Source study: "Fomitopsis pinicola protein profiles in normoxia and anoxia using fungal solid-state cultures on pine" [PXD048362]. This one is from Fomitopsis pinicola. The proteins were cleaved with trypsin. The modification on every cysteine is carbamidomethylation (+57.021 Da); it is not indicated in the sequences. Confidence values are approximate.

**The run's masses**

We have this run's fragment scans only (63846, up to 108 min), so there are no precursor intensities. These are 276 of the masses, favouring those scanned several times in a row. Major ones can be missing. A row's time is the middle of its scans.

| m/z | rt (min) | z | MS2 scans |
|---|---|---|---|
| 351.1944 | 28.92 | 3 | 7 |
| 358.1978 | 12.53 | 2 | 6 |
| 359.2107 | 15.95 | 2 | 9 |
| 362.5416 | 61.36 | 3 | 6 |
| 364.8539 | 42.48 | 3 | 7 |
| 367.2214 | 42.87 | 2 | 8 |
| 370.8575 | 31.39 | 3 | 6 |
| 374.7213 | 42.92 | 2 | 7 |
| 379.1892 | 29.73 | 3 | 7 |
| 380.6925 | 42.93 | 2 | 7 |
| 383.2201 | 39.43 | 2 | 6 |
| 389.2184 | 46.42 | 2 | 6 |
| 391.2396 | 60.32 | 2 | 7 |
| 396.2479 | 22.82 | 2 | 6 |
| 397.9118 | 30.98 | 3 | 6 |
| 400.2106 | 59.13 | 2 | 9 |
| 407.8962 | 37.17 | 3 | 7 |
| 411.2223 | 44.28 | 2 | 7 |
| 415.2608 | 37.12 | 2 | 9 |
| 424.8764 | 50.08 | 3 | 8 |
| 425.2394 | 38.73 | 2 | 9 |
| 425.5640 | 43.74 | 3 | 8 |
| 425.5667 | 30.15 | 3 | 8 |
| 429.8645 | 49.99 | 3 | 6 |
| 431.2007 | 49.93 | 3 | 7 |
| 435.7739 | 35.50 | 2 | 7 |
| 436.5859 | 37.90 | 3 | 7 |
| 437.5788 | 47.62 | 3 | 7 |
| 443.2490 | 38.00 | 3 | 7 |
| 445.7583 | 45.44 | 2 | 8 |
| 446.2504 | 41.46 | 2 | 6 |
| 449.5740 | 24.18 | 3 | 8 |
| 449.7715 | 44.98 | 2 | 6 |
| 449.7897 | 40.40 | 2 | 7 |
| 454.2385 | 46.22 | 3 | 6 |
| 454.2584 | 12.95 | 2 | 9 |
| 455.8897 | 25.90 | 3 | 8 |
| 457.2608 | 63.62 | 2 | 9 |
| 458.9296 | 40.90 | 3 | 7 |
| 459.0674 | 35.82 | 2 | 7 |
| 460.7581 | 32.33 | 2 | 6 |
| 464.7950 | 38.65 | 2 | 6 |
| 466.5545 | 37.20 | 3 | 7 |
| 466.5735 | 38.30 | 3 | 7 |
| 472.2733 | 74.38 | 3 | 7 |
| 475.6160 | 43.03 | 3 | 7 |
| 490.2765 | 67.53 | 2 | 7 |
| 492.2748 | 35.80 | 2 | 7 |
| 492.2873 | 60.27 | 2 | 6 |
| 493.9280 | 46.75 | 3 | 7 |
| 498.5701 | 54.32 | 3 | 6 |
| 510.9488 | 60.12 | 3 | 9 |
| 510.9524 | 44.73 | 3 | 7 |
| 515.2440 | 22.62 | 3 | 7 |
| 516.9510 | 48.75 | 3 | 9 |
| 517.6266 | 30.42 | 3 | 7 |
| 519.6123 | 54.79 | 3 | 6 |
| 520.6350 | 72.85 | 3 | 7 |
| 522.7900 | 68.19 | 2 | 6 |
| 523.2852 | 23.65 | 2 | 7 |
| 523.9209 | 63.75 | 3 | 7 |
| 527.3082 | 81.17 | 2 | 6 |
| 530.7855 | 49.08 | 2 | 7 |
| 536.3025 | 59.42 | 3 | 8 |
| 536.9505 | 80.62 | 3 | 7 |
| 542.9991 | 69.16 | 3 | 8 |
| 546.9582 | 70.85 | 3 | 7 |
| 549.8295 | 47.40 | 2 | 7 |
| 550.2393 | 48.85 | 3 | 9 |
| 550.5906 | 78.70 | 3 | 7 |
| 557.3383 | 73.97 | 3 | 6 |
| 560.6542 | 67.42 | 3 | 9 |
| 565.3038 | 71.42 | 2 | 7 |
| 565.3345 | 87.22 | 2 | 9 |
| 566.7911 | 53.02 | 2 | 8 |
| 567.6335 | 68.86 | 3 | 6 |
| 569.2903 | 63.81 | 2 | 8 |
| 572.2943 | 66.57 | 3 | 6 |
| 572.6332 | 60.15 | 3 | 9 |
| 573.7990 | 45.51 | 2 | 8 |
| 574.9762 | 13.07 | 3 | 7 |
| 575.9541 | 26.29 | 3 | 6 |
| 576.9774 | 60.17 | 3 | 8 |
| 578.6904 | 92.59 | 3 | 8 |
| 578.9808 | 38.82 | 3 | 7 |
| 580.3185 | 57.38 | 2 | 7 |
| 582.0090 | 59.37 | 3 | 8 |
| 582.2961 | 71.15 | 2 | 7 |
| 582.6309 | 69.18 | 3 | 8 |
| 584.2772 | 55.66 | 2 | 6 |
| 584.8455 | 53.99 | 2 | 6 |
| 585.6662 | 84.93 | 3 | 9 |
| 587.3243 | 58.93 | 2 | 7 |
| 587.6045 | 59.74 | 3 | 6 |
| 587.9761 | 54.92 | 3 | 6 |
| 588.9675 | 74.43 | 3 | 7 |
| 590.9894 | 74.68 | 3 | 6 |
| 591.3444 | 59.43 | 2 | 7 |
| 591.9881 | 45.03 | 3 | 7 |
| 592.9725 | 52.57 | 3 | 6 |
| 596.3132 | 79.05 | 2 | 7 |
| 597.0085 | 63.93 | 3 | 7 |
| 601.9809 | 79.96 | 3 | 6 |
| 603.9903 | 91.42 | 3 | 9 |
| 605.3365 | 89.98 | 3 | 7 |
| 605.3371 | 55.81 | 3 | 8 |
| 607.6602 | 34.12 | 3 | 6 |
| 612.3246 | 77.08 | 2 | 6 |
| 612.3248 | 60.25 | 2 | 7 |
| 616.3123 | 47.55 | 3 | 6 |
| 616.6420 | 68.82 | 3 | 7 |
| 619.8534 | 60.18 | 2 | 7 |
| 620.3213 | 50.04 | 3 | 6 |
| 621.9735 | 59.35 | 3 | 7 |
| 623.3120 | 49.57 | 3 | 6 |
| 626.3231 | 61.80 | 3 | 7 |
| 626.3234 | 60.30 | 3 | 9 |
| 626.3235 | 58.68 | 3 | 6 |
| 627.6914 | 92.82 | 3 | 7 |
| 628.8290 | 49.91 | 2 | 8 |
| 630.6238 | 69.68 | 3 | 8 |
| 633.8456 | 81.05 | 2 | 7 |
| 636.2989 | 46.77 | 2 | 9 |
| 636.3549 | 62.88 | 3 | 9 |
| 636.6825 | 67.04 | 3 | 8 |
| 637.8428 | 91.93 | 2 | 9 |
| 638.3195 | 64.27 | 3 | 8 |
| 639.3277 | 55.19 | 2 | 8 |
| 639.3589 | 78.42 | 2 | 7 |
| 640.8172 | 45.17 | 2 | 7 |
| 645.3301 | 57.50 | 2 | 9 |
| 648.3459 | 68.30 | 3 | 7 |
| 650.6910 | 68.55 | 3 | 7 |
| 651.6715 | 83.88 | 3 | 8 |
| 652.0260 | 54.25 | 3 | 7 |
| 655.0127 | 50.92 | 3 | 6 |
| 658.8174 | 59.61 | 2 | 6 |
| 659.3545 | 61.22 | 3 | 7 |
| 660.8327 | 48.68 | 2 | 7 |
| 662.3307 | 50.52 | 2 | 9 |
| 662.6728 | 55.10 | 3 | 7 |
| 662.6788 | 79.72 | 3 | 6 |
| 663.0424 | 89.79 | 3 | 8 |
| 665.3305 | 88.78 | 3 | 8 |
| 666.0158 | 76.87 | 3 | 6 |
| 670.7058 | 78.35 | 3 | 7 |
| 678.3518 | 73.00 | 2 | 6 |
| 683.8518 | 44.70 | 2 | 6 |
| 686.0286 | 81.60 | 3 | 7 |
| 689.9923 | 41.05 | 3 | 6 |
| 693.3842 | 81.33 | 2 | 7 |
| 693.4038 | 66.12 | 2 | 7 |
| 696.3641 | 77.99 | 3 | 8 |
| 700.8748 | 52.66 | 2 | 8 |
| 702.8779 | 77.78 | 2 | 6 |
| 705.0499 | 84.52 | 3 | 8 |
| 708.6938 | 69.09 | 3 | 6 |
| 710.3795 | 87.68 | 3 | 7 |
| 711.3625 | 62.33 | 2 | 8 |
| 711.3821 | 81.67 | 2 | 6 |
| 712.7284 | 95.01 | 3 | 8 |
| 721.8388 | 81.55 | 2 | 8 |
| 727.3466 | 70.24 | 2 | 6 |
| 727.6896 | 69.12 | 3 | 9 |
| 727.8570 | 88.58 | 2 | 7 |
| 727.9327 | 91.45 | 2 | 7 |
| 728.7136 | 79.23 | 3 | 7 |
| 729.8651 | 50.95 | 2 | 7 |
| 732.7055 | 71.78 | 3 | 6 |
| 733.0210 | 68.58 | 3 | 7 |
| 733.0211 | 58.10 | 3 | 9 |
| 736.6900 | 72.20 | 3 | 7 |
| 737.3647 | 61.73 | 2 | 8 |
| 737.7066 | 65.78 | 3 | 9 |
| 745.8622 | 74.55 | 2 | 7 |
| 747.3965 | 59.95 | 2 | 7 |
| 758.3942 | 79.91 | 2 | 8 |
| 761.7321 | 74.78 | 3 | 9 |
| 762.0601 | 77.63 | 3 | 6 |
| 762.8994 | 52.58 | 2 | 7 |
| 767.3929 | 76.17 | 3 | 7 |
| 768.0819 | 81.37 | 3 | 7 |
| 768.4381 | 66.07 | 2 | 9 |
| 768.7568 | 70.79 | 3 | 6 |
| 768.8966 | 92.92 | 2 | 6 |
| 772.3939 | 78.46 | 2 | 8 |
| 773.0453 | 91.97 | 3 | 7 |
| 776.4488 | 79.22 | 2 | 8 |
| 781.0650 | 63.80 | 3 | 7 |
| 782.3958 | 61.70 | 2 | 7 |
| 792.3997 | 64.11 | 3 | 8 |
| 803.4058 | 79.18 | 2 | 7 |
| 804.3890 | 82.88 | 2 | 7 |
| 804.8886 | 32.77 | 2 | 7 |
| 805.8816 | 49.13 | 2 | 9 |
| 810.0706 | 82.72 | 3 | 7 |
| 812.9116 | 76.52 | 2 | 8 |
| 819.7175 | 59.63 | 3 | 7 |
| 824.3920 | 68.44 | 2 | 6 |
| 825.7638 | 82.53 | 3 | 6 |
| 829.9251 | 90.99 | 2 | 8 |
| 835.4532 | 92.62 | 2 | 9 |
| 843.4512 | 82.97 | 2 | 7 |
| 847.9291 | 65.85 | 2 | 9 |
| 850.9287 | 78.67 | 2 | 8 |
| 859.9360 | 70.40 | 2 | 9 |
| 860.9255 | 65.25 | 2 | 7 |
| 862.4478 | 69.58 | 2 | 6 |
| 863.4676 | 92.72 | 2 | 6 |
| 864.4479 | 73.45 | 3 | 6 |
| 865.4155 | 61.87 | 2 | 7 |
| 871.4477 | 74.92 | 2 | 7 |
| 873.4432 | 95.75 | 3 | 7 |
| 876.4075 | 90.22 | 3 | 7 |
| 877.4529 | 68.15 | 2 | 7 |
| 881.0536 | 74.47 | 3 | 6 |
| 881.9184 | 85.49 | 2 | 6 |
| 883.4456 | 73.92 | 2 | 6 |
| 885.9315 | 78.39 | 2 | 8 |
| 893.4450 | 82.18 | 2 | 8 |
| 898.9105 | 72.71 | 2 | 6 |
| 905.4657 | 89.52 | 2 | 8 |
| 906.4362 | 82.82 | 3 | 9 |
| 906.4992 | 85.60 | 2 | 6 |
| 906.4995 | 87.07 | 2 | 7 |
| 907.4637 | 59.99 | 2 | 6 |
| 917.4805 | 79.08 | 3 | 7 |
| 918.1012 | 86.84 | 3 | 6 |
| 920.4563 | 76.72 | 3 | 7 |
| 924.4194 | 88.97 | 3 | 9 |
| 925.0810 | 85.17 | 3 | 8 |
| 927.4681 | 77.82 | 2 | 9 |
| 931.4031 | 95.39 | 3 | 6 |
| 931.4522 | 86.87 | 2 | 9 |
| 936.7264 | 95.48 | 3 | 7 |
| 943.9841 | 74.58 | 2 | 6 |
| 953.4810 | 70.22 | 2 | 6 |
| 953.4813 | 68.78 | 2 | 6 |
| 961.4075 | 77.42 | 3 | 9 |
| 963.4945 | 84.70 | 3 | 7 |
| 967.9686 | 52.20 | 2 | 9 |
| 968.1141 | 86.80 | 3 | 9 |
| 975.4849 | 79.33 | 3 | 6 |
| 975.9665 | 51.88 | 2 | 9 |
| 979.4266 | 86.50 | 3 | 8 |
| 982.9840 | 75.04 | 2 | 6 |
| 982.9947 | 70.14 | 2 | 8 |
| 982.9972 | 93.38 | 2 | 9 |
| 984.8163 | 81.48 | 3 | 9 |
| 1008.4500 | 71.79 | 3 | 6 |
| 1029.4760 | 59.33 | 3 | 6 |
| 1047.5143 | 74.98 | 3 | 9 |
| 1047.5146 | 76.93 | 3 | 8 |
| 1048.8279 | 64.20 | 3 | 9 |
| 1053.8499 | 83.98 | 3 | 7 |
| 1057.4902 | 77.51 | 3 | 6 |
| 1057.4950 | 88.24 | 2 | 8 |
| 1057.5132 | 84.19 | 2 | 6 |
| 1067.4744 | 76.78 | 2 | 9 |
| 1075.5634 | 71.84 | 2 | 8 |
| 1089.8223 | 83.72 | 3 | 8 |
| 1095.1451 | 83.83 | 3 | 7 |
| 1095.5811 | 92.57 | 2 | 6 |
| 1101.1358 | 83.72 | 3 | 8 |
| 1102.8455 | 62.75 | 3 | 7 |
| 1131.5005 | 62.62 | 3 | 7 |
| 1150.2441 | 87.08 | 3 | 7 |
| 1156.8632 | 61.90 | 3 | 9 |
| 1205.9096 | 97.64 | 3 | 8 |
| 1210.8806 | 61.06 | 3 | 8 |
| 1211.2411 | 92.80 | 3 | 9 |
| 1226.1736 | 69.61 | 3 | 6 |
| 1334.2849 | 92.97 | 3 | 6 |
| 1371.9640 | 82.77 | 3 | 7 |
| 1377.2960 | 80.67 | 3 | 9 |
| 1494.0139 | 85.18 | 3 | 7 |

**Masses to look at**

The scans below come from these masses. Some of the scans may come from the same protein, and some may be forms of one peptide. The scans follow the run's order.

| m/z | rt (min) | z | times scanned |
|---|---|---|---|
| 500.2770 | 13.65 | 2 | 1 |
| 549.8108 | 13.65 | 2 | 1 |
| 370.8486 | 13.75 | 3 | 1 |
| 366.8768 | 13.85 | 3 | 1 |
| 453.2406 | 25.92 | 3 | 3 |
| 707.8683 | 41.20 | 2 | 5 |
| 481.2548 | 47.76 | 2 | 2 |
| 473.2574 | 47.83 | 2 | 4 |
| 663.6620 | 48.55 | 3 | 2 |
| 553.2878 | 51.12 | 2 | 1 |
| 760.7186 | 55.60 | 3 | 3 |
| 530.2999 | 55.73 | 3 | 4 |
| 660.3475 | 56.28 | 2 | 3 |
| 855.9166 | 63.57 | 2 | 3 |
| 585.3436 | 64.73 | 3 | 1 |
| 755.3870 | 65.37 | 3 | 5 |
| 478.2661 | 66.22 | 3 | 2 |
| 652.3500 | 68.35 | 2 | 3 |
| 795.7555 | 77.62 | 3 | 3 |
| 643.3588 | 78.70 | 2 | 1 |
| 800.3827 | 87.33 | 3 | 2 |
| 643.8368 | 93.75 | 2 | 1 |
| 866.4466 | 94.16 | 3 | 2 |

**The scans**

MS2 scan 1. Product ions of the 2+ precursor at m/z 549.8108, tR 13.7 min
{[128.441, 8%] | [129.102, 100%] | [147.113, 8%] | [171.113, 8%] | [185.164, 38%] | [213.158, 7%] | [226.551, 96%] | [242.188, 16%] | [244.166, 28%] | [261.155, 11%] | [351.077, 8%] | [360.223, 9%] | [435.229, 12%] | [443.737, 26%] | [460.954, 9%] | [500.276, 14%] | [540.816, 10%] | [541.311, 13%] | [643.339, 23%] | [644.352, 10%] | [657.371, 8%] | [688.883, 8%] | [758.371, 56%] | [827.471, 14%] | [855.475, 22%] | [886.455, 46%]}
Best candidate: VLKDGPEVGGK
Chance of being right: 99%
Source protein: a variant or close relative of Plasma membrane ATPase (FOMPIDRAFT_1025507, S8FCA1, Fomitopsis schrenkii)
Assigned peaks: 129.102 y1-H2O | 147.113 y1 | 185.164 a2 | 213.158 b2 | 242.188 LK internal | 261.155 y3 | 360.223 y4 | 435.229 y9-NH3 2+ | 443.737 y9 2+ | 500.276 y10 2+ | 540.816 prec-H2O 2+ | 643.339 y7 | 758.371 y8 | 886.455 y9

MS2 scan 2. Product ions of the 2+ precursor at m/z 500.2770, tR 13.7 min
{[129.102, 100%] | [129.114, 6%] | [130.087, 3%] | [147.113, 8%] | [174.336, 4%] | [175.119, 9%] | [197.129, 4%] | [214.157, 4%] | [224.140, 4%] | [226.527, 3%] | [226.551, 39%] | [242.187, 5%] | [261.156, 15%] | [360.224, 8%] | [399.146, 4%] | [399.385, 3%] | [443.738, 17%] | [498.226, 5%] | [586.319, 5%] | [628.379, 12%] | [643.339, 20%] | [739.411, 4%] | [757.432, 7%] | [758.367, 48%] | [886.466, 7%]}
Against scan 1, this peptide measures about 99.07 Da lighter. The peaks in common include that scan's y1, y3, y4, y7, y8, y9 and y9 2+.
Best candidate: LKDGPEVGGK
Chance of being right: 99%
Source protein: a variant or close relative of Plasma membrane ATPase (FOMPIDRAFT_1025507, S8FCA1, Fomitopsis schrenkii)
Assigned peaks: 129.102 y1-H2O | 130.087 y1-NH3 | 147.113 y1 | 242.187 b2 | 261.156 y3 | 360.224 y4 | 443.738 y9 2+ | 586.319 y6 | 643.339 y7 | 758.367 y8 | 886.466 y9

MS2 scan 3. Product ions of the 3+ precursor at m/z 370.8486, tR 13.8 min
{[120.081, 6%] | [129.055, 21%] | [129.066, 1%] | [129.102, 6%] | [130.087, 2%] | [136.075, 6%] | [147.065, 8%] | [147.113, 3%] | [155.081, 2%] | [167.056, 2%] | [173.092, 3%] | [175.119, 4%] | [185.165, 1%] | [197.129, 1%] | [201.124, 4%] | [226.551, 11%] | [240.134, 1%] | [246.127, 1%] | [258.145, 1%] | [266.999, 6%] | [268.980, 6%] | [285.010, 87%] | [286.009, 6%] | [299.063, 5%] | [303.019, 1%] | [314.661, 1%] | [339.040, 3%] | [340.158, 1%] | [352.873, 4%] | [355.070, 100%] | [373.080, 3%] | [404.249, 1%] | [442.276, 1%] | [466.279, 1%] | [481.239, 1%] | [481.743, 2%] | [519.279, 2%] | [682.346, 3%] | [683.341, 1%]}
Best candidate: AEDLYDKEK
Chance of being right: 90%
Source protein: Plasma membrane ATPase (FOMPIDRAFT_1025507, S8FCA1, Fomitopsis schrenkii)
Assigned peaks: 129.102 y1-H2O | 130.087 y1-NH3 | 136.075 imm(Y) | 147.113 y1 | 173.092 a2 | 258.145 y2-H2O | 404.249 y3 | 519.279 y4 | 682.346 y5

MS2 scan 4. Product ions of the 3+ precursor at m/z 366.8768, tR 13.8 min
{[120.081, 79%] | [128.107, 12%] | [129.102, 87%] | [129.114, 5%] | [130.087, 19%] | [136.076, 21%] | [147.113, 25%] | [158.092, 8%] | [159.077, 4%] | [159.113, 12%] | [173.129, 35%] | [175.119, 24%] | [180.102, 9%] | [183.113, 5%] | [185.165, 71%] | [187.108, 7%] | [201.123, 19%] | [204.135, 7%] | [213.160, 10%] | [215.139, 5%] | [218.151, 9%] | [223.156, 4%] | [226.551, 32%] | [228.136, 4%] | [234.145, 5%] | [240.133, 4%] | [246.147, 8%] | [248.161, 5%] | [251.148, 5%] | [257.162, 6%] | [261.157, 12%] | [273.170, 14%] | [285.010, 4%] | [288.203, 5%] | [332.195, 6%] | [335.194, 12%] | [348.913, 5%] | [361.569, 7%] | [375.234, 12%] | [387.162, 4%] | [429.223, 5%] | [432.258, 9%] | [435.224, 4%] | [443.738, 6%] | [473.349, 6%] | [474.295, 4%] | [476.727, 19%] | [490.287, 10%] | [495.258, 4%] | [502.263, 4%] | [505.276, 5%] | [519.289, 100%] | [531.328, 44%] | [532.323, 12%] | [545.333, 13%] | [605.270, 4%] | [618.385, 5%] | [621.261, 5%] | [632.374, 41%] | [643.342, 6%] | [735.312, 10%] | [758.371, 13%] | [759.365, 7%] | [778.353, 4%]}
Same neutral mass as scan 1, at another charge and at about the same time. The peaks in common include that scan's b2, y1, y3, y7, y8 and y9 2+.
Best candidate: VLKDGPEVGGK
Chance of being right: 99%
Source protein: a variant or close relative of Plasma membrane ATPase (FOMPIDRAFT_1025507, S8FCA1, Fomitopsis schrenkii)
Assigned peaks: 129.102 y1-H2O | 130.087 y1-NH3 | 147.113 y1 | 185.165 a2 | 187.108 y2-NH3 | 204.135 y2 | 213.160 b2 | 261.157 y3 | 435.224 y9-NH3 2+ | 443.738 y9 2+ | 643.342 y7 | 758.371 y8

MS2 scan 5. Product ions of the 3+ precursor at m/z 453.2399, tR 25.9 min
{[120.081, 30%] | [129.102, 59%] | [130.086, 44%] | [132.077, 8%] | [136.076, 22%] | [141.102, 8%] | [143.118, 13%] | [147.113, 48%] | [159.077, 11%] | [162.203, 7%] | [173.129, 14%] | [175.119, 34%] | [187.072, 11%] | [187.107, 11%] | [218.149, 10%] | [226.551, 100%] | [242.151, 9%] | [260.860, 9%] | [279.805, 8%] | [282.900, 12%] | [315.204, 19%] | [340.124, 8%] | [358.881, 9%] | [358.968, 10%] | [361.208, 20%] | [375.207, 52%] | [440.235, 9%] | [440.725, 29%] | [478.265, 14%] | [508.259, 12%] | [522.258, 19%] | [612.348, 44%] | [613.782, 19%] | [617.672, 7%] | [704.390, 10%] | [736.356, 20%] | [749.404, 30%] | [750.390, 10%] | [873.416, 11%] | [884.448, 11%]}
Best candidate: RLGLGDHMYPAK
Chance of being right: 99%
Source protein: Plasma membrane ATPase (FOMPIDRAFT_1025507, S8FCA1, Fomitopsis schrenkii)
Assigned peaks: 129.102 y1-H2O | 130.086 y1-NH3 | 136.076 imm(Y) | 147.113 y1 | 218.149 y2 | 315.204 y3 | 375.207 b7 2+ | 440.725 b8 2+ | 478.265 y4 | 522.258 b9 2+ | 612.348 b6 | 749.404 b7

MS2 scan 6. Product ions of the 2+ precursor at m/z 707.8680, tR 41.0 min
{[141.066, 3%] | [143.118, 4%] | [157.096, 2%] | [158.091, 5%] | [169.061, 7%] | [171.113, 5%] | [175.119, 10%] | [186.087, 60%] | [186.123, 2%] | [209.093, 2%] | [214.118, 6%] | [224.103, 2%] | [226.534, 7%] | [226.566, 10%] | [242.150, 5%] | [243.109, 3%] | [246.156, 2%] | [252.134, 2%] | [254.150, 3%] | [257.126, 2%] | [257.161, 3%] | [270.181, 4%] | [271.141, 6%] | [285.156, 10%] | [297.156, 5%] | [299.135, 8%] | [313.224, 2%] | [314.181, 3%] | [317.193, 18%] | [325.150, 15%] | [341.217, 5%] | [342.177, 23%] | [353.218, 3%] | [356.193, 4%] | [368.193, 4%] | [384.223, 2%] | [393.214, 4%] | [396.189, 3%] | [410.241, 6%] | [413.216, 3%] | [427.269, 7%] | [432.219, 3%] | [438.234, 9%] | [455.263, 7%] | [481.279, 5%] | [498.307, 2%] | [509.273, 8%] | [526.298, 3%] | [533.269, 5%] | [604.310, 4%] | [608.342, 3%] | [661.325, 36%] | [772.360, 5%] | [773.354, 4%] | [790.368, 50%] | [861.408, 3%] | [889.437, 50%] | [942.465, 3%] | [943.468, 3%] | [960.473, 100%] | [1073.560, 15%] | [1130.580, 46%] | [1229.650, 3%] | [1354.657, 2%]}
Best candidate: ANVGIAVEGATDAAR
Chance of being right: 99%
Source protein: Plasma membrane ATPase (FOMPIDRAFT_1025507, S8FCA1, Fomitopsis schrenkii)
Assigned peaks: 143.118 GI-CO internal | 157.096 VG internal | 158.091 a2 | 169.061 b2-NH3 | 171.113 GI internal | 175.119 y1 | 186.087 b2 | 186.123 NV-CO internal | 214.118 NV internal | 242.150 GIA internal | 246.156 y2 | 257.161 a3 | 270.181 VGI internal | 271.141 NVG internal | 285.156 b3 | 314.181 a4 | 317.193 y3 | 325.150 b4-NH3 | 341.217 VGIA internal | 342.177 b4 | 384.223 NVGI internal | 427.269 a5 | 432.219 y4 | 438.234 b5-NH3 | 455.263 b5 | 498.307 a6 | 509.273 b6-NH3 | 526.298 b6 | 533.269 y5 | 604.310 y6 | 608.342 b7-NH3 | 661.325 y7 | 772.360 y8-H2O | 790.368 y8 | 889.437 y9 | 942.465 y10-H2O | 943.468 y10-H2O 13C | 960.473 y10 | 1073.560 y11 | 1130.580 y12 | 1229.650 y13

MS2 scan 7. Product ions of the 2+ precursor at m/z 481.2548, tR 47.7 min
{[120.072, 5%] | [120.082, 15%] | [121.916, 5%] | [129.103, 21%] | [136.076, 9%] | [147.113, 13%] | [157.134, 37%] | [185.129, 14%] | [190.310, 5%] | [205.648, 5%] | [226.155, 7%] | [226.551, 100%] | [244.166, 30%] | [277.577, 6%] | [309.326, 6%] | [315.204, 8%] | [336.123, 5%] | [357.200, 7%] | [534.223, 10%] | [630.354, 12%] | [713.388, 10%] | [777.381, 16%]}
Best candidate: ALM[Oxidation]DSLAPK
Chance of being right: 99%
Source protein: Plasma membrane ATPase (FOMPIDRAFT_1025507, S8FCA1, Fomitopsis schrenkii)
Assigned peaks: 129.103 y1-H2O | 147.113 y1 | 157.134 a2 | 185.129 b2 | 226.155 y2-H2O | 244.166 y2 | 315.204 y3 | 534.223 b5 | 630.354 y6 | 713.388 y7-CH4SO | 777.381 y7

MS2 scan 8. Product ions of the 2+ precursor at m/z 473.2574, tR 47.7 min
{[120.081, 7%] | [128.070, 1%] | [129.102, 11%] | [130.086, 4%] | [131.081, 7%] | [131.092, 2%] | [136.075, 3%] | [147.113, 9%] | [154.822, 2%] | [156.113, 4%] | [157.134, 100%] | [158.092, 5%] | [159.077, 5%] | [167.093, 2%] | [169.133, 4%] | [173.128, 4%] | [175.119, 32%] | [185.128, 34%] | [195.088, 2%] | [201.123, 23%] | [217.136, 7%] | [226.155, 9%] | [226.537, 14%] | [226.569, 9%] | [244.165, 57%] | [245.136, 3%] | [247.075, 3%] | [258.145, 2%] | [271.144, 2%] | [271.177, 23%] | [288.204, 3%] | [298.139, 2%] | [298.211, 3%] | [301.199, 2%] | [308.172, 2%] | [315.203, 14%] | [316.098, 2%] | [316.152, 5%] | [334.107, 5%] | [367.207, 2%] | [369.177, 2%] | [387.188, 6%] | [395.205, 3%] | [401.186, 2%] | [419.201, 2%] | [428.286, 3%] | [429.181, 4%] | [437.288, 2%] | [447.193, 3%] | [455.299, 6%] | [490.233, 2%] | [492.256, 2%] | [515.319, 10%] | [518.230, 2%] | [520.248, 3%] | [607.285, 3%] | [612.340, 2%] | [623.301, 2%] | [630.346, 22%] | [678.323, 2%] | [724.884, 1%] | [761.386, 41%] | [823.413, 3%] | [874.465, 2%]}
Against scan 7, the neutral mass is about 15.99 Da lighter. Recurring here: scan 7's b2, y1, y2, y3 and y6. Moved by the same mass: scan 7's b5 to 518.230, y7 to 761.386.
Best candidate: ALMDSLAPK
Chance of being right: 99%
Source protein: Plasma membrane ATPase (FOMPIDRAFT_1025507, S8FCA1, Fomitopsis schrenkii)
Assigned peaks: 129.102 y1-H2O | 130.086 y1-NH3 | 147.113 y1 | 157.134 a2 | 173.128 SL-CO internal | 185.128 b2 | 201.123 SL internal | 226.155 y2-H2O | 244.165 y2 | 247.075 MD internal | 298.139 DSL-H2O internal | 315.203 y3 | 316.098 MDS-H2O internal | 316.152 DSL internal | 334.107 MDS internal | 387.188 DSLA internal | 428.286 y4 | 447.193 LMDS internal | 490.233 a5 | 515.319 y5 | 518.230 b5 | 612.340 y6-H2O | 630.346 y6 | 761.386 y7 | 874.465 y8

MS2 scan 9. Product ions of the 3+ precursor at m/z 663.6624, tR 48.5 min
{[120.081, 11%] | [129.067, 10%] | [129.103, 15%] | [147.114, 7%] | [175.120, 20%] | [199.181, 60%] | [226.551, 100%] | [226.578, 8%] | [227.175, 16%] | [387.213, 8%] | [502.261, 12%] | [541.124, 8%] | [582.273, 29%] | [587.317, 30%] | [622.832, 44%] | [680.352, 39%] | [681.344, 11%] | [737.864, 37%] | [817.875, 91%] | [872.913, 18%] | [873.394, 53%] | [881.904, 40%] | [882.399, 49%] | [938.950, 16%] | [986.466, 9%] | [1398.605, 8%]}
Best candidate: LLQCDDAGLTEEEALRR
Chance of being right: 99%
Source protein: Plasma membrane ATPase (FOMPIDRAFT_1025507, S8FCA1, Fomitopsis schrenkii)
Assigned peaks: 129.067 AG internal | 175.120 y1 | 199.181 a2 | 227.175 b2 | 387.213 y6 2+ | 502.261 y8 2+ | 587.317 y10 2+ | 622.832 y11 2+ | 680.352 y12 2+ | 737.864 y13 2+ | 817.875 y14 2+ | 872.913 y15-H2O 2+ | 873.394 b8 | 881.904 y15 2+ | 882.399 y15 2+ 13C | 986.466 b9

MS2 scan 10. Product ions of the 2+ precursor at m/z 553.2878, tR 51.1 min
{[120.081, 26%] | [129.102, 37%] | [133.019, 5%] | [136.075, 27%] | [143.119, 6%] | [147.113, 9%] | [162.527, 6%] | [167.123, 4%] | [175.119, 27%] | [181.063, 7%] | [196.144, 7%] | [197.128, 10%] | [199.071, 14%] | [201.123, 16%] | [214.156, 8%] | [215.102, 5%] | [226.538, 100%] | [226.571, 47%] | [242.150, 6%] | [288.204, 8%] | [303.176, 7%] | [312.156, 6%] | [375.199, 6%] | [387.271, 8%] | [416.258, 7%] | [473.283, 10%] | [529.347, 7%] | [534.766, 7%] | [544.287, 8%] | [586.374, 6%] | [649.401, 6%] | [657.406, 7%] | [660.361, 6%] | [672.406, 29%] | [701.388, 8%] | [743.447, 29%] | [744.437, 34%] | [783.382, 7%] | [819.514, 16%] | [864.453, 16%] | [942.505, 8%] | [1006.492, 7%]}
Best candidate: VDM[Oxidation]SQIQLR
Chance of being right: 99%
Source protein: Plasma membrane ATPase (FOMPIDRAFT_1025507, S8FCA1, Fomitopsis schrenkii)
Assigned peaks: 175.119 y1 | 215.102 b2 | 288.204 y2 | 416.258 y3 | 529.347 y4 | 544.287 prec-H2O 2+ | 657.406 y5 | 744.437 y6 | 942.505 y8-CH4SO | 1006.492 y8

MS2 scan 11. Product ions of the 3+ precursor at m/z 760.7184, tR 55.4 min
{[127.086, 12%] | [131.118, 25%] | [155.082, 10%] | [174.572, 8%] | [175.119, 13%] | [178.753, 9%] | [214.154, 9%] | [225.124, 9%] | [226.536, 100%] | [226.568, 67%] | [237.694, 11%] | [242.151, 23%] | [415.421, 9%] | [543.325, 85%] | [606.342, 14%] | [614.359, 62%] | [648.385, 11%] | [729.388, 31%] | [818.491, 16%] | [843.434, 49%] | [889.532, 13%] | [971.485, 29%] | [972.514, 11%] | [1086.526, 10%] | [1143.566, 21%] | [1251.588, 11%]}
Best candidate: LQGLGHLVAM[Oxidation]TGDGANDAPALSR
Chance of being right: 99%
Source protein: Plasma membrane ATPase (FOMPIDRAFT_1025507, S8FCA1, Fomitopsis schrenkii)
Assigned peaks: 175.119 y1 | 214.154 a2 | 225.124 b2-NH3 | 242.151 b2 | 543.325 y5 | 606.342 b6 | 614.359 y6 | 729.388 y7 | 818.491 b8 | 843.434 y8 | 889.532 b9 | 971.485 y10 | 1086.526 y11

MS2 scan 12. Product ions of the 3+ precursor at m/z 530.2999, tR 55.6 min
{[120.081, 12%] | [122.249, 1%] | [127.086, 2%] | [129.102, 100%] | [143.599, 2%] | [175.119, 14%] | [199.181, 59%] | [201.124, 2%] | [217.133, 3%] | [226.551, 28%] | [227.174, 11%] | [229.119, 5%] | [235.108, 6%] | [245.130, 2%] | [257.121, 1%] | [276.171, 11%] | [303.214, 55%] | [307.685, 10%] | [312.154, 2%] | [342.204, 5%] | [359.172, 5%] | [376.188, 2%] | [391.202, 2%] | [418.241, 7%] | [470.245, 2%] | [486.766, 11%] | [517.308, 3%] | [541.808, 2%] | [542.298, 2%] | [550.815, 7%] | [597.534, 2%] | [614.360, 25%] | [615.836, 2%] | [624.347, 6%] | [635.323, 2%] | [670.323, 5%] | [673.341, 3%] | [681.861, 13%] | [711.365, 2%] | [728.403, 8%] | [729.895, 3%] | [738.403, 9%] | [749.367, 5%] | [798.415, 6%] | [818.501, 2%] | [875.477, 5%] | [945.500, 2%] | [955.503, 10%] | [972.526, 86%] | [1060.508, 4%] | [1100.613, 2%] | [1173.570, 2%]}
Best candidate: LLDFKPFNPVDKR
Chance of being right: 99%
Source protein: Plasma membrane ATPase (FOMPIDRAFT_1025507, S8FCA1, Fomitopsis schrenkii)
Assigned peaks: 120.081 imm(F) | 143.599 y2-NH3 2+ | 175.119 y1 | 199.181 a2 | 201.124 LD-CO internal | 217.133 PF-CO internal | 227.174 b2 | 229.119 LD internal | 245.130 PF internal | 276.171 FK internal | 303.214 y2 | 307.685 y5 2+ | 312.154 PVD internal | 342.204 b3 | 359.172 PFN internal | 376.188 LDF internal | 418.241 y3 | 486.766 y8 2+ | 517.308 y4 | 541.808 y9-H2O 2+ | 542.298 y9-NH3 2+ | 550.815 y9 2+ | 614.360 y5 | 615.836 y10-NH3 2+ | 624.347 y10 2+ | 635.323 b11-NH3 2+ | 670.323 PFNPVD internal | 673.341 y11-NH3 2+ | 681.861 y11 2+ | 728.403 y6 | 729.895 y12-NH3 2+ | 738.403 y12 2+ | 875.477 y7 | 955.503 y8-NH3 | 972.526 y8 | 1100.613 y9

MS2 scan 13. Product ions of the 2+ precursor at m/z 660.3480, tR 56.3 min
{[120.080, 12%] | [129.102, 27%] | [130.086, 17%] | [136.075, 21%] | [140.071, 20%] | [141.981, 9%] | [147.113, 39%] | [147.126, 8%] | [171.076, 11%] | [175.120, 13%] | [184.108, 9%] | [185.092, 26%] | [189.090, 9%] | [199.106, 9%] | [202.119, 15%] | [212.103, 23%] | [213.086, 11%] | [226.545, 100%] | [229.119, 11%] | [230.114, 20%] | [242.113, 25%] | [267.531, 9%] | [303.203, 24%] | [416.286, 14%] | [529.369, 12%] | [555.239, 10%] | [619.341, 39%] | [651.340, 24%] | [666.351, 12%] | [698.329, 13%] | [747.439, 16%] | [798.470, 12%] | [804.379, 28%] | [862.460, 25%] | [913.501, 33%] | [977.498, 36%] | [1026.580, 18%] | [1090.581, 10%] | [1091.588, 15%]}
Best candidate: QTIDDAM[Oxidation]LLGVK
Chance of being right: 99%
Source protein: Plasma membrane ATPase (FOMPIDRAFT_1025507, S8FCA1, Fomitopsis schrenkii)
Assigned peaks: 129.102 y1-H2O | 130.086 y1-NH3 | 147.113 y1 | 202.119 a2 | 212.103 b2-H2O | 213.086 b2-NH3 | 230.114 b2 | 303.203 y3 | 416.286 y4 | 529.369 y5 | 555.239 b5-H2O | 651.340 prec-H2O 2+ | 747.439 y7 | 798.470 y8-CH4SO | 862.460 y8 | 913.501 y9-CH4SO | 977.498 y9 | 1026.580 y10-CH4SO | 1090.581 y10

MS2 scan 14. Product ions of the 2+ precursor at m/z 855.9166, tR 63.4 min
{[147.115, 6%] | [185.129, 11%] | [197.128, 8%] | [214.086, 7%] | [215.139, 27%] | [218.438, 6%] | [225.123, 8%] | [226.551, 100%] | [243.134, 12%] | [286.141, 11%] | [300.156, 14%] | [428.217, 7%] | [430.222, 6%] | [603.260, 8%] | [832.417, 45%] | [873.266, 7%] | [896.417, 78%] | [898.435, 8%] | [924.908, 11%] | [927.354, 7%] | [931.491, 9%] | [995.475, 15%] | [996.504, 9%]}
Best candidate: EIESSGLVPGDM[Oxidation]VSFK
Chance of being right: 90%
Source protein: Plasma membrane ATPase (FOMPIDRAFT_1025507, S8FCA1, Fomitopsis schrenkii)
Assigned peaks: 147.115 y1 | 215.139 a2 | 225.123 b2-H2O | 243.134 b2 | 603.260 b6 | 832.417 y8-CH4SO | 896.417 y8 | 931.491 y9-CH4SO | 995.475 y9

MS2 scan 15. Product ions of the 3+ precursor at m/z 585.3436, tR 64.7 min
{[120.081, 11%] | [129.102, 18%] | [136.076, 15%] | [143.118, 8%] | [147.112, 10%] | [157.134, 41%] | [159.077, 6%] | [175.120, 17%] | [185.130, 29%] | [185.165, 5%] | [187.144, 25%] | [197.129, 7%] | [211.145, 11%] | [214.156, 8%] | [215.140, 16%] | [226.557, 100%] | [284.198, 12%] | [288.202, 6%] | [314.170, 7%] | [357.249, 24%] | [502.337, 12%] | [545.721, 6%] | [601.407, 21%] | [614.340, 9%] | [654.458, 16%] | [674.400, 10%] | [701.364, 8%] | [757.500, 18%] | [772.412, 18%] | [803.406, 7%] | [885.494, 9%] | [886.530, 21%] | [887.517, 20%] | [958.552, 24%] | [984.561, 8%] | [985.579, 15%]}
Best candidate: QIVKDNGLEGVVTIIR
Chance of being right: 90%
Source protein: type I protein arginine methyltransferase (FOMPIDRAFT_1023851, S8FFP8, Fomitopsis schrenkii)
Assigned peaks: 175.120 y1 | 214.156 a2 | 288.202 y2 | 502.337 y4 | 601.407 y5 | 757.500 y7 | 886.530 y8
Probable co-eluting peptide: AIVIASPGWVR/2 at m/z 584.85, with 185.130 b2 | 284.198 b3 | 614.340 y5 | 772.412 y7 | 885.494 y8 | 984.561 y9

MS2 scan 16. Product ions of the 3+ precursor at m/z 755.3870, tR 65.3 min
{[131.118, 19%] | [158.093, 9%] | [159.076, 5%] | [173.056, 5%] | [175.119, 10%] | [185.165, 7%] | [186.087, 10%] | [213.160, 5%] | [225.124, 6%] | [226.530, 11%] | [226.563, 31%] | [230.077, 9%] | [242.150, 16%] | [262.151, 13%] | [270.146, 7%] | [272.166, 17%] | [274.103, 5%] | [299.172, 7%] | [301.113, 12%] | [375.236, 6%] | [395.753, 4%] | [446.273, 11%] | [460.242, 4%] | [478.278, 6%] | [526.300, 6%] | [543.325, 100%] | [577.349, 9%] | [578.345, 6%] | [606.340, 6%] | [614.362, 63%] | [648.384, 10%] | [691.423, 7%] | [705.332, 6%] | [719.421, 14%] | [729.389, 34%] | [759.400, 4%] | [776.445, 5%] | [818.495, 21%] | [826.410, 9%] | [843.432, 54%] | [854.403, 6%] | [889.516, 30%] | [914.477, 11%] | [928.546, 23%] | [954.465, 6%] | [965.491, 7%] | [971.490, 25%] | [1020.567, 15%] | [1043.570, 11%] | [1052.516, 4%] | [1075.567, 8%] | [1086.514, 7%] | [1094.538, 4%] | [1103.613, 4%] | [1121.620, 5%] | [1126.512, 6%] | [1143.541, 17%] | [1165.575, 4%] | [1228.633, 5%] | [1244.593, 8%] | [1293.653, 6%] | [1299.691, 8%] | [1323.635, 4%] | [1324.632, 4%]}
Compared with scan 11, this peptide measures about 15.99 Da lighter. Shared peaks include scan 11's b9, y1, y5, y6, y7, y8, y10 and y11.
Best candidate: LQGLGHLVAMTGDGANDAPALSR
Chance of being right: 99%
Source protein: Plasma membrane ATPase (FOMPIDRAFT_1025507, S8FCA1, Fomitopsis schrenkii)
Assigned peaks: 158.093 y1-NH3 | 159.076 TG internal | 173.056 GD internal | 175.119 y1 | 185.165 LV-CO internal | 213.160 LV internal | 225.124 b2-NH3 | 230.077 ND internal | 242.150 b2 | 262.151 y2 | 272.166 y5 2+ | 274.103 TGD internal | 299.172 b3 | 301.113 AND internal | 375.236 y3 | 446.273 y4 | 526.300 y5-NH3 | 543.325 y5 | 578.345 a6 | 606.340 b6 | 614.362 y6 | 691.423 a7 | 719.421 b7 | 729.389 y7 | 818.495 b8 | 826.410 y8-NH3 | 843.432 y8 | 889.516 b9 | 914.477 y9 | 954.465 y10-NH3 | 971.490 y10 | 1020.567 b10 | 1086.514 y11 | 1103.613 b11-H2O | 1121.620 b11 | 1126.512 y12-NH3 | 1143.541 y12 | 1244.593 y13 | 1293.653 b13
Probable co-eluting peptide: NAGTAEFLVDQMGR/2 at m/z 754.86, with 186.087 b2 | 705.332 y6 | 965.491 y8 | 1094.538 y9 | 1165.575 y10 | 1323.635 y12

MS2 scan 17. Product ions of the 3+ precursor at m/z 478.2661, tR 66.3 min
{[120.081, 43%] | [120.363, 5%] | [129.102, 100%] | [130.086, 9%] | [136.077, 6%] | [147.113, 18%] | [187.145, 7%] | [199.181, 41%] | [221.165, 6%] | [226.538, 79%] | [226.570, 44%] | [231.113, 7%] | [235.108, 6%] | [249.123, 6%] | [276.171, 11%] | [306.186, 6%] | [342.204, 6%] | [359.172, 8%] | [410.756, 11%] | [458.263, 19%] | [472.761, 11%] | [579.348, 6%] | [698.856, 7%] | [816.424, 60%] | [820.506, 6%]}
Relative to scan 12, the neutral mass is about 156.10 Da lighter. The peaks in common include scan 12's b3. Moved by the same mass, divided by the ion's charge: scan 12's y2 to 147.113 (y1 here), y5 to 458.263 (y4 here), y8 to 816.424 (y7 here), y9 2+ to 472.761 (y8 2+ here).
Best candidate: LLDFKPFNPVDK
Chance of being right: 90%
Source protein: Plasma membrane ATPase (FOMPIDRAFT_1025507, S8FCA1, Fomitopsis schrenkii)
Assigned peaks: 120.081 imm(F) | 129.102 y1-H2O | 130.086 y1-NH3 | 147.113 y1 | 199.181 a2 | 342.204 b3 | 359.172 PFN internal | 458.263 y4 | 472.761 y8 2+ | 816.424 y7

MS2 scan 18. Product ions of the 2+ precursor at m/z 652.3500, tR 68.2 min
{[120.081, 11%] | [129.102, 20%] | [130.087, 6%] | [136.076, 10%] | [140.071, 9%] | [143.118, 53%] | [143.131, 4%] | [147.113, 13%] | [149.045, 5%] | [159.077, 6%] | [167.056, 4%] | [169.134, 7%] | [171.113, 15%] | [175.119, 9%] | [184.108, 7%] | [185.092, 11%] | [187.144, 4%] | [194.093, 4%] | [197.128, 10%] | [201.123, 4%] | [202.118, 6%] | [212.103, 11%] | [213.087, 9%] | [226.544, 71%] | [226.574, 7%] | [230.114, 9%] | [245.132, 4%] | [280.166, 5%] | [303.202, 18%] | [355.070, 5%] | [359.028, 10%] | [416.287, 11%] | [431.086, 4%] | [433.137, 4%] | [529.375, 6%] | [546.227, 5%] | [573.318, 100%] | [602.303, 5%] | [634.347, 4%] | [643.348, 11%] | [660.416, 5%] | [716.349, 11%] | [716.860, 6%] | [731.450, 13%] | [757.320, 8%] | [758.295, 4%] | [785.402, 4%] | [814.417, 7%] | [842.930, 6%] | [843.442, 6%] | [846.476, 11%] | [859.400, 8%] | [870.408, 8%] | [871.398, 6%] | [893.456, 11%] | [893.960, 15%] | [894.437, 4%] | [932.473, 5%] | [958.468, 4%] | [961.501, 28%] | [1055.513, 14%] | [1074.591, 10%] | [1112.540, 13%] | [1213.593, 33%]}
Against scan 13, this peptide measures about 16.00 Da lighter. Shared peaks include scan 13's b2, y1, y3, y4 and y5. Moved by the same mass: that scan's y7 to 731.450, y8 to 846.476, y9 to 961.501, y10 to 1074.591.
Best candidate: QTIDDAMLLGVK
Chance of being right: 99%
Source protein: Plasma membrane ATPase (FOMPIDRAFT_1025507, S8FCA1, Fomitopsis schrenkii)
Assigned peaks: 129.102 y1-H2O | 130.087 y1-NH3 | 147.113 y1 | 202.118 a2 | 212.103 b2-H2O | 213.087 b2-NH3 | 230.114 b2 | 303.202 y3 | 416.287 y4 | 433.137 DDAM internal | 529.375 y5 | 643.348 prec-H2O 2+ | 660.416 y6 | 731.450 y7 | 757.320 b7-H2O | 758.295 b7-NH3 | 846.476 y8 | 870.408 b8-H2O | 871.398 b8-NH3 | 961.501 y9 | 1074.591 y10

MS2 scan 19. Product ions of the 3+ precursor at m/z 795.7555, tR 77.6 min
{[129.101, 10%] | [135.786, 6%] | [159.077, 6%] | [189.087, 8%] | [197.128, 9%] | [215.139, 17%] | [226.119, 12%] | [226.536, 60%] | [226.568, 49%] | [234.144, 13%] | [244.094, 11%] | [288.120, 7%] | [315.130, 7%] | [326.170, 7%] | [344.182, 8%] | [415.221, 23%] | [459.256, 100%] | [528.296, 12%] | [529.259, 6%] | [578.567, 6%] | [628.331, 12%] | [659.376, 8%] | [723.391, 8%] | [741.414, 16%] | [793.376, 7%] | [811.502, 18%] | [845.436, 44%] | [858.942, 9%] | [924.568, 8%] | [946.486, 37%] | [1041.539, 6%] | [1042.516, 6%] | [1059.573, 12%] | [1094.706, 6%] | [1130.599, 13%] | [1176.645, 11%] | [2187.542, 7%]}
Best candidate: LTEAINVSIDQAALTGESLPQSK
Chance of being right: 99%
Source protein: Plasma membrane ATPase (FOMPIDRAFT_1025507, S8FCA1, Fomitopsis schrenkii)
Assigned peaks: 129.101 y1-H2O | 159.077 TG internal | 197.128 b2-H2O | 215.139 b2 | 226.119 PQ internal | 234.144 y2 | 244.094 DQ internal | 288.120 TGE internal | 315.130 DQA internal | 326.170 b3-H2O | 344.182 b3 | 415.221 b4 | 459.256 y4 | 528.296 b5 | 659.376 y6 | 741.414 b7 | 845.436 y8 | 946.486 y9 | 1059.573 y10 | 1130.599 y11

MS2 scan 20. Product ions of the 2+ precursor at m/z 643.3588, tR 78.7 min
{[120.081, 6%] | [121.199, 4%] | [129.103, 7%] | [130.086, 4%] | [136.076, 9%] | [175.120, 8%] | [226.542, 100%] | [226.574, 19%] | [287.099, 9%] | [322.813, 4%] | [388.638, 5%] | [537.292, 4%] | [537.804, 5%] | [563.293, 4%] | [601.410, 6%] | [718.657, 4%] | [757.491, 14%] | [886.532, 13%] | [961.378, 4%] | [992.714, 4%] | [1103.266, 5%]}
Against scan 15, the neutral mass is about 468.31 Da lighter. Shared peaks include scan 15's y1, y5, y7 and y8.
Best candidate: DNGLEGVVTIIR
Chance of being right: 90%
Source protein: type I protein arginine methyltransferase (FOMPIDRAFT_1023851, S8FFP8, Fomitopsis schrenkii)
Assigned peaks: 175.120 y1 | 287.099 b3 | 601.410 y5 | 757.491 y7 | 886.532 y8

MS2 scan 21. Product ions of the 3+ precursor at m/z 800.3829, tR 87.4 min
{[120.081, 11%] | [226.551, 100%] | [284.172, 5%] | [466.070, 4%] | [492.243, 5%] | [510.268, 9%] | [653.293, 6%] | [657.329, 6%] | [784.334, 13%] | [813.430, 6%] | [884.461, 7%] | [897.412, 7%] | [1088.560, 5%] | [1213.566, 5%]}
Best candidate: HASLDEMILDADGFAGVFPEHK
Chance of being right: 90%
Source protein: Plasma membrane ATPase (FOMPIDRAFT_1025507, S8FCA1, Fomitopsis schrenkii)
Assigned peaks: 120.081 imm(F) | 284.172 y2 | 510.268 y4 | 653.293 b6 | 657.329 y5 | 784.334 b7 | 813.430 y7 | 884.461 y8 | 897.412 b8 | 1088.560 y10

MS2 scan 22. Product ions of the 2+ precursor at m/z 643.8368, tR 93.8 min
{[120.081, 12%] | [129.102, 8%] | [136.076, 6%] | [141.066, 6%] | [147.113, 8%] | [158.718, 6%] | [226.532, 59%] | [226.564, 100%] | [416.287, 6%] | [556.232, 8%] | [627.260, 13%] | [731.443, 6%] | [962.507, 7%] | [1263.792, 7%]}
Against scan 18, the neutral mass is about 17.03 Da lighter. Shared peaks include that scan's y1, y4 and y7.
Best candidate: [Gln->pyro-Glu]-QTIDDAMLLGVK
Chance of being right: 90%
Source protein: Plasma membrane ATPase (FOMPIDRAFT_1025507, S8FCA1, Fomitopsis schrenkii)
Assigned peaks: 129.102 y1-H2O | 147.113 y1 | 416.287 y4 | 556.232 b5 | 627.260 b6 | 731.443 y7

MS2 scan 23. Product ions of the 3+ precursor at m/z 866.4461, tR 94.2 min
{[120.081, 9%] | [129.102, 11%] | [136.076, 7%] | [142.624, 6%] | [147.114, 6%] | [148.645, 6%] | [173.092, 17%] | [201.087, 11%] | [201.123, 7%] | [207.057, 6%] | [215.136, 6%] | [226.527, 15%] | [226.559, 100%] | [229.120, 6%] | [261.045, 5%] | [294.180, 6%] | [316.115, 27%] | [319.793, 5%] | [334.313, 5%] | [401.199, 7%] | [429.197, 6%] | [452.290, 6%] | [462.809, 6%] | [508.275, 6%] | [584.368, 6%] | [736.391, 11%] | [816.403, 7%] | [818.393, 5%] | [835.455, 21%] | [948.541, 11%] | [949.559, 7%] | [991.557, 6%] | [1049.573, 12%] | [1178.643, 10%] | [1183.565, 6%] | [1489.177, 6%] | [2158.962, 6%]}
Best candidate: AEDLYDKEKVDLETIVVEDVFK
Chance of being right: 99%
Source protein: Plasma membrane ATPase (FOMPIDRAFT_1025507, S8FCA1, Fomitopsis schrenkii)
Assigned peaks: 120.081 imm(F) | 129.102 y1-H2O | 136.076 imm(Y) | 147.114 y1 | 173.092 a2 | 201.087 b2 | 201.123 DL-CO internal | 229.120 DL internal | 294.180 y2 | 316.115 b3 | 429.197 b4 | 508.275 y4 | 736.391 y6 | 816.403 b14-H2O 2+ | 835.455 y7 | 948.541 y8 | 1049.573 y9 | 1178.643 y10

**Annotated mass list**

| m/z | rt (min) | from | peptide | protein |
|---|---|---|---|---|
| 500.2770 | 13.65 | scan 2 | LKDGPEVGGK | a variant or close relative of Plasma membrane ATPase (S8FCA1) |
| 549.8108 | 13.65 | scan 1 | VLKDGPEVGGK | a variant or close relative of Plasma membrane ATPase (S8FCA1) |
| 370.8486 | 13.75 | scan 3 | AEDLYDKEK | Plasma membrane ATPase (S8FCA1) |
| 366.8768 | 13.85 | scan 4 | VLKDGPEVGGK | a variant or close relative of Plasma membrane ATPase (S8FCA1) |
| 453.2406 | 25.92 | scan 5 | RLGLGDHMYPAK | Plasma membrane ATPase (S8FCA1) |
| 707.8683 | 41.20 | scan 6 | ANVGIAVEGATDAAR | Plasma membrane ATPase (S8FCA1) |
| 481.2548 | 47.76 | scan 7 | ALM[Oxidation]DSLAPK | Plasma membrane ATPase (S8FCA1) |
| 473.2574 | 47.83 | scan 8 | ALMDSLAPK | Plasma membrane ATPase (S8FCA1) |
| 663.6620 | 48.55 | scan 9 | LLQCDDAGLTEEEALRR | Plasma membrane ATPase (S8FCA1) |
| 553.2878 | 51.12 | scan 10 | VDM[Oxidation]SQIQLR | Plasma membrane ATPase (S8FCA1) |
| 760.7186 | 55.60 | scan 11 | LQGLGHLVAM[Oxidation]TGDGANDAPALSR | Plasma membrane ATPase (S8FCA1) |
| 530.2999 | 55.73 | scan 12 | LLDFKPFNPVDKR | Plasma membrane ATPase (S8FCA1) |
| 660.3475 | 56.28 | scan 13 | QTIDDAM[Oxidation]LLGVK | Plasma membrane ATPase (S8FCA1) |
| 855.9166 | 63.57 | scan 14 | EIESSGLVPGDM[Oxidation]VSFK | Plasma membrane ATPase (S8FCA1) |
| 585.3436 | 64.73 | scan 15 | QIVKDNGLEGVVTIIR | type I protein arginine methyltransferase (S8FFP8) |
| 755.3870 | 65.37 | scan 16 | LQGLGHLVAMTGDGANDAPALSR | Plasma membrane ATPase (S8FCA1) |
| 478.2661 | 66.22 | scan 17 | LLDFKPFNPVDK | Plasma membrane ATPase (S8FCA1) |
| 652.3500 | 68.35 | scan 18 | QTIDDAMLLGVK | Plasma membrane ATPase (S8FCA1) |
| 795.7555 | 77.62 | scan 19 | LTEAINVSIDQAALTGESLPQSK | Plasma membrane ATPase (S8FCA1) |
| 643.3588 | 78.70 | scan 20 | DNGLEGVVTIIR | type I protein arginine methyltransferase (S8FFP8) |
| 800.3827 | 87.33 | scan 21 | HASLDEMILDADGFAGVFPEHK | Plasma membrane ATPase (S8FCA1) |
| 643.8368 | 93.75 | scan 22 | [Gln->pyro-Glu]-QTIDDAMLLGVK | Plasma membrane ATPase (S8FCA1) |
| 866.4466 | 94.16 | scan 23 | AEDLYDKEKVDLETIVVEDVFK | Plasma membrane ATPase (S8FCA1) |

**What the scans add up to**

- Scans 1, 2, 3, 4, 5, 6, 7, 8, 9, 10, 11, 12, 13, 14, 16, 17, 18, 19, 21, 22 and 23: 16 peptides of Plasma membrane ATPase (FOMPIDRAFT_1025507, S8FCA1, Fomitopsis schrenkii) or of its close relatives.
- Scans 15 and 20: 2 peptides of type I protein arginine methyltransferase (FOMPIDRAFT_1023851, S8FFP8, Fomitopsis schrenkii). These scans cover residues 293-308 of its 596 residues.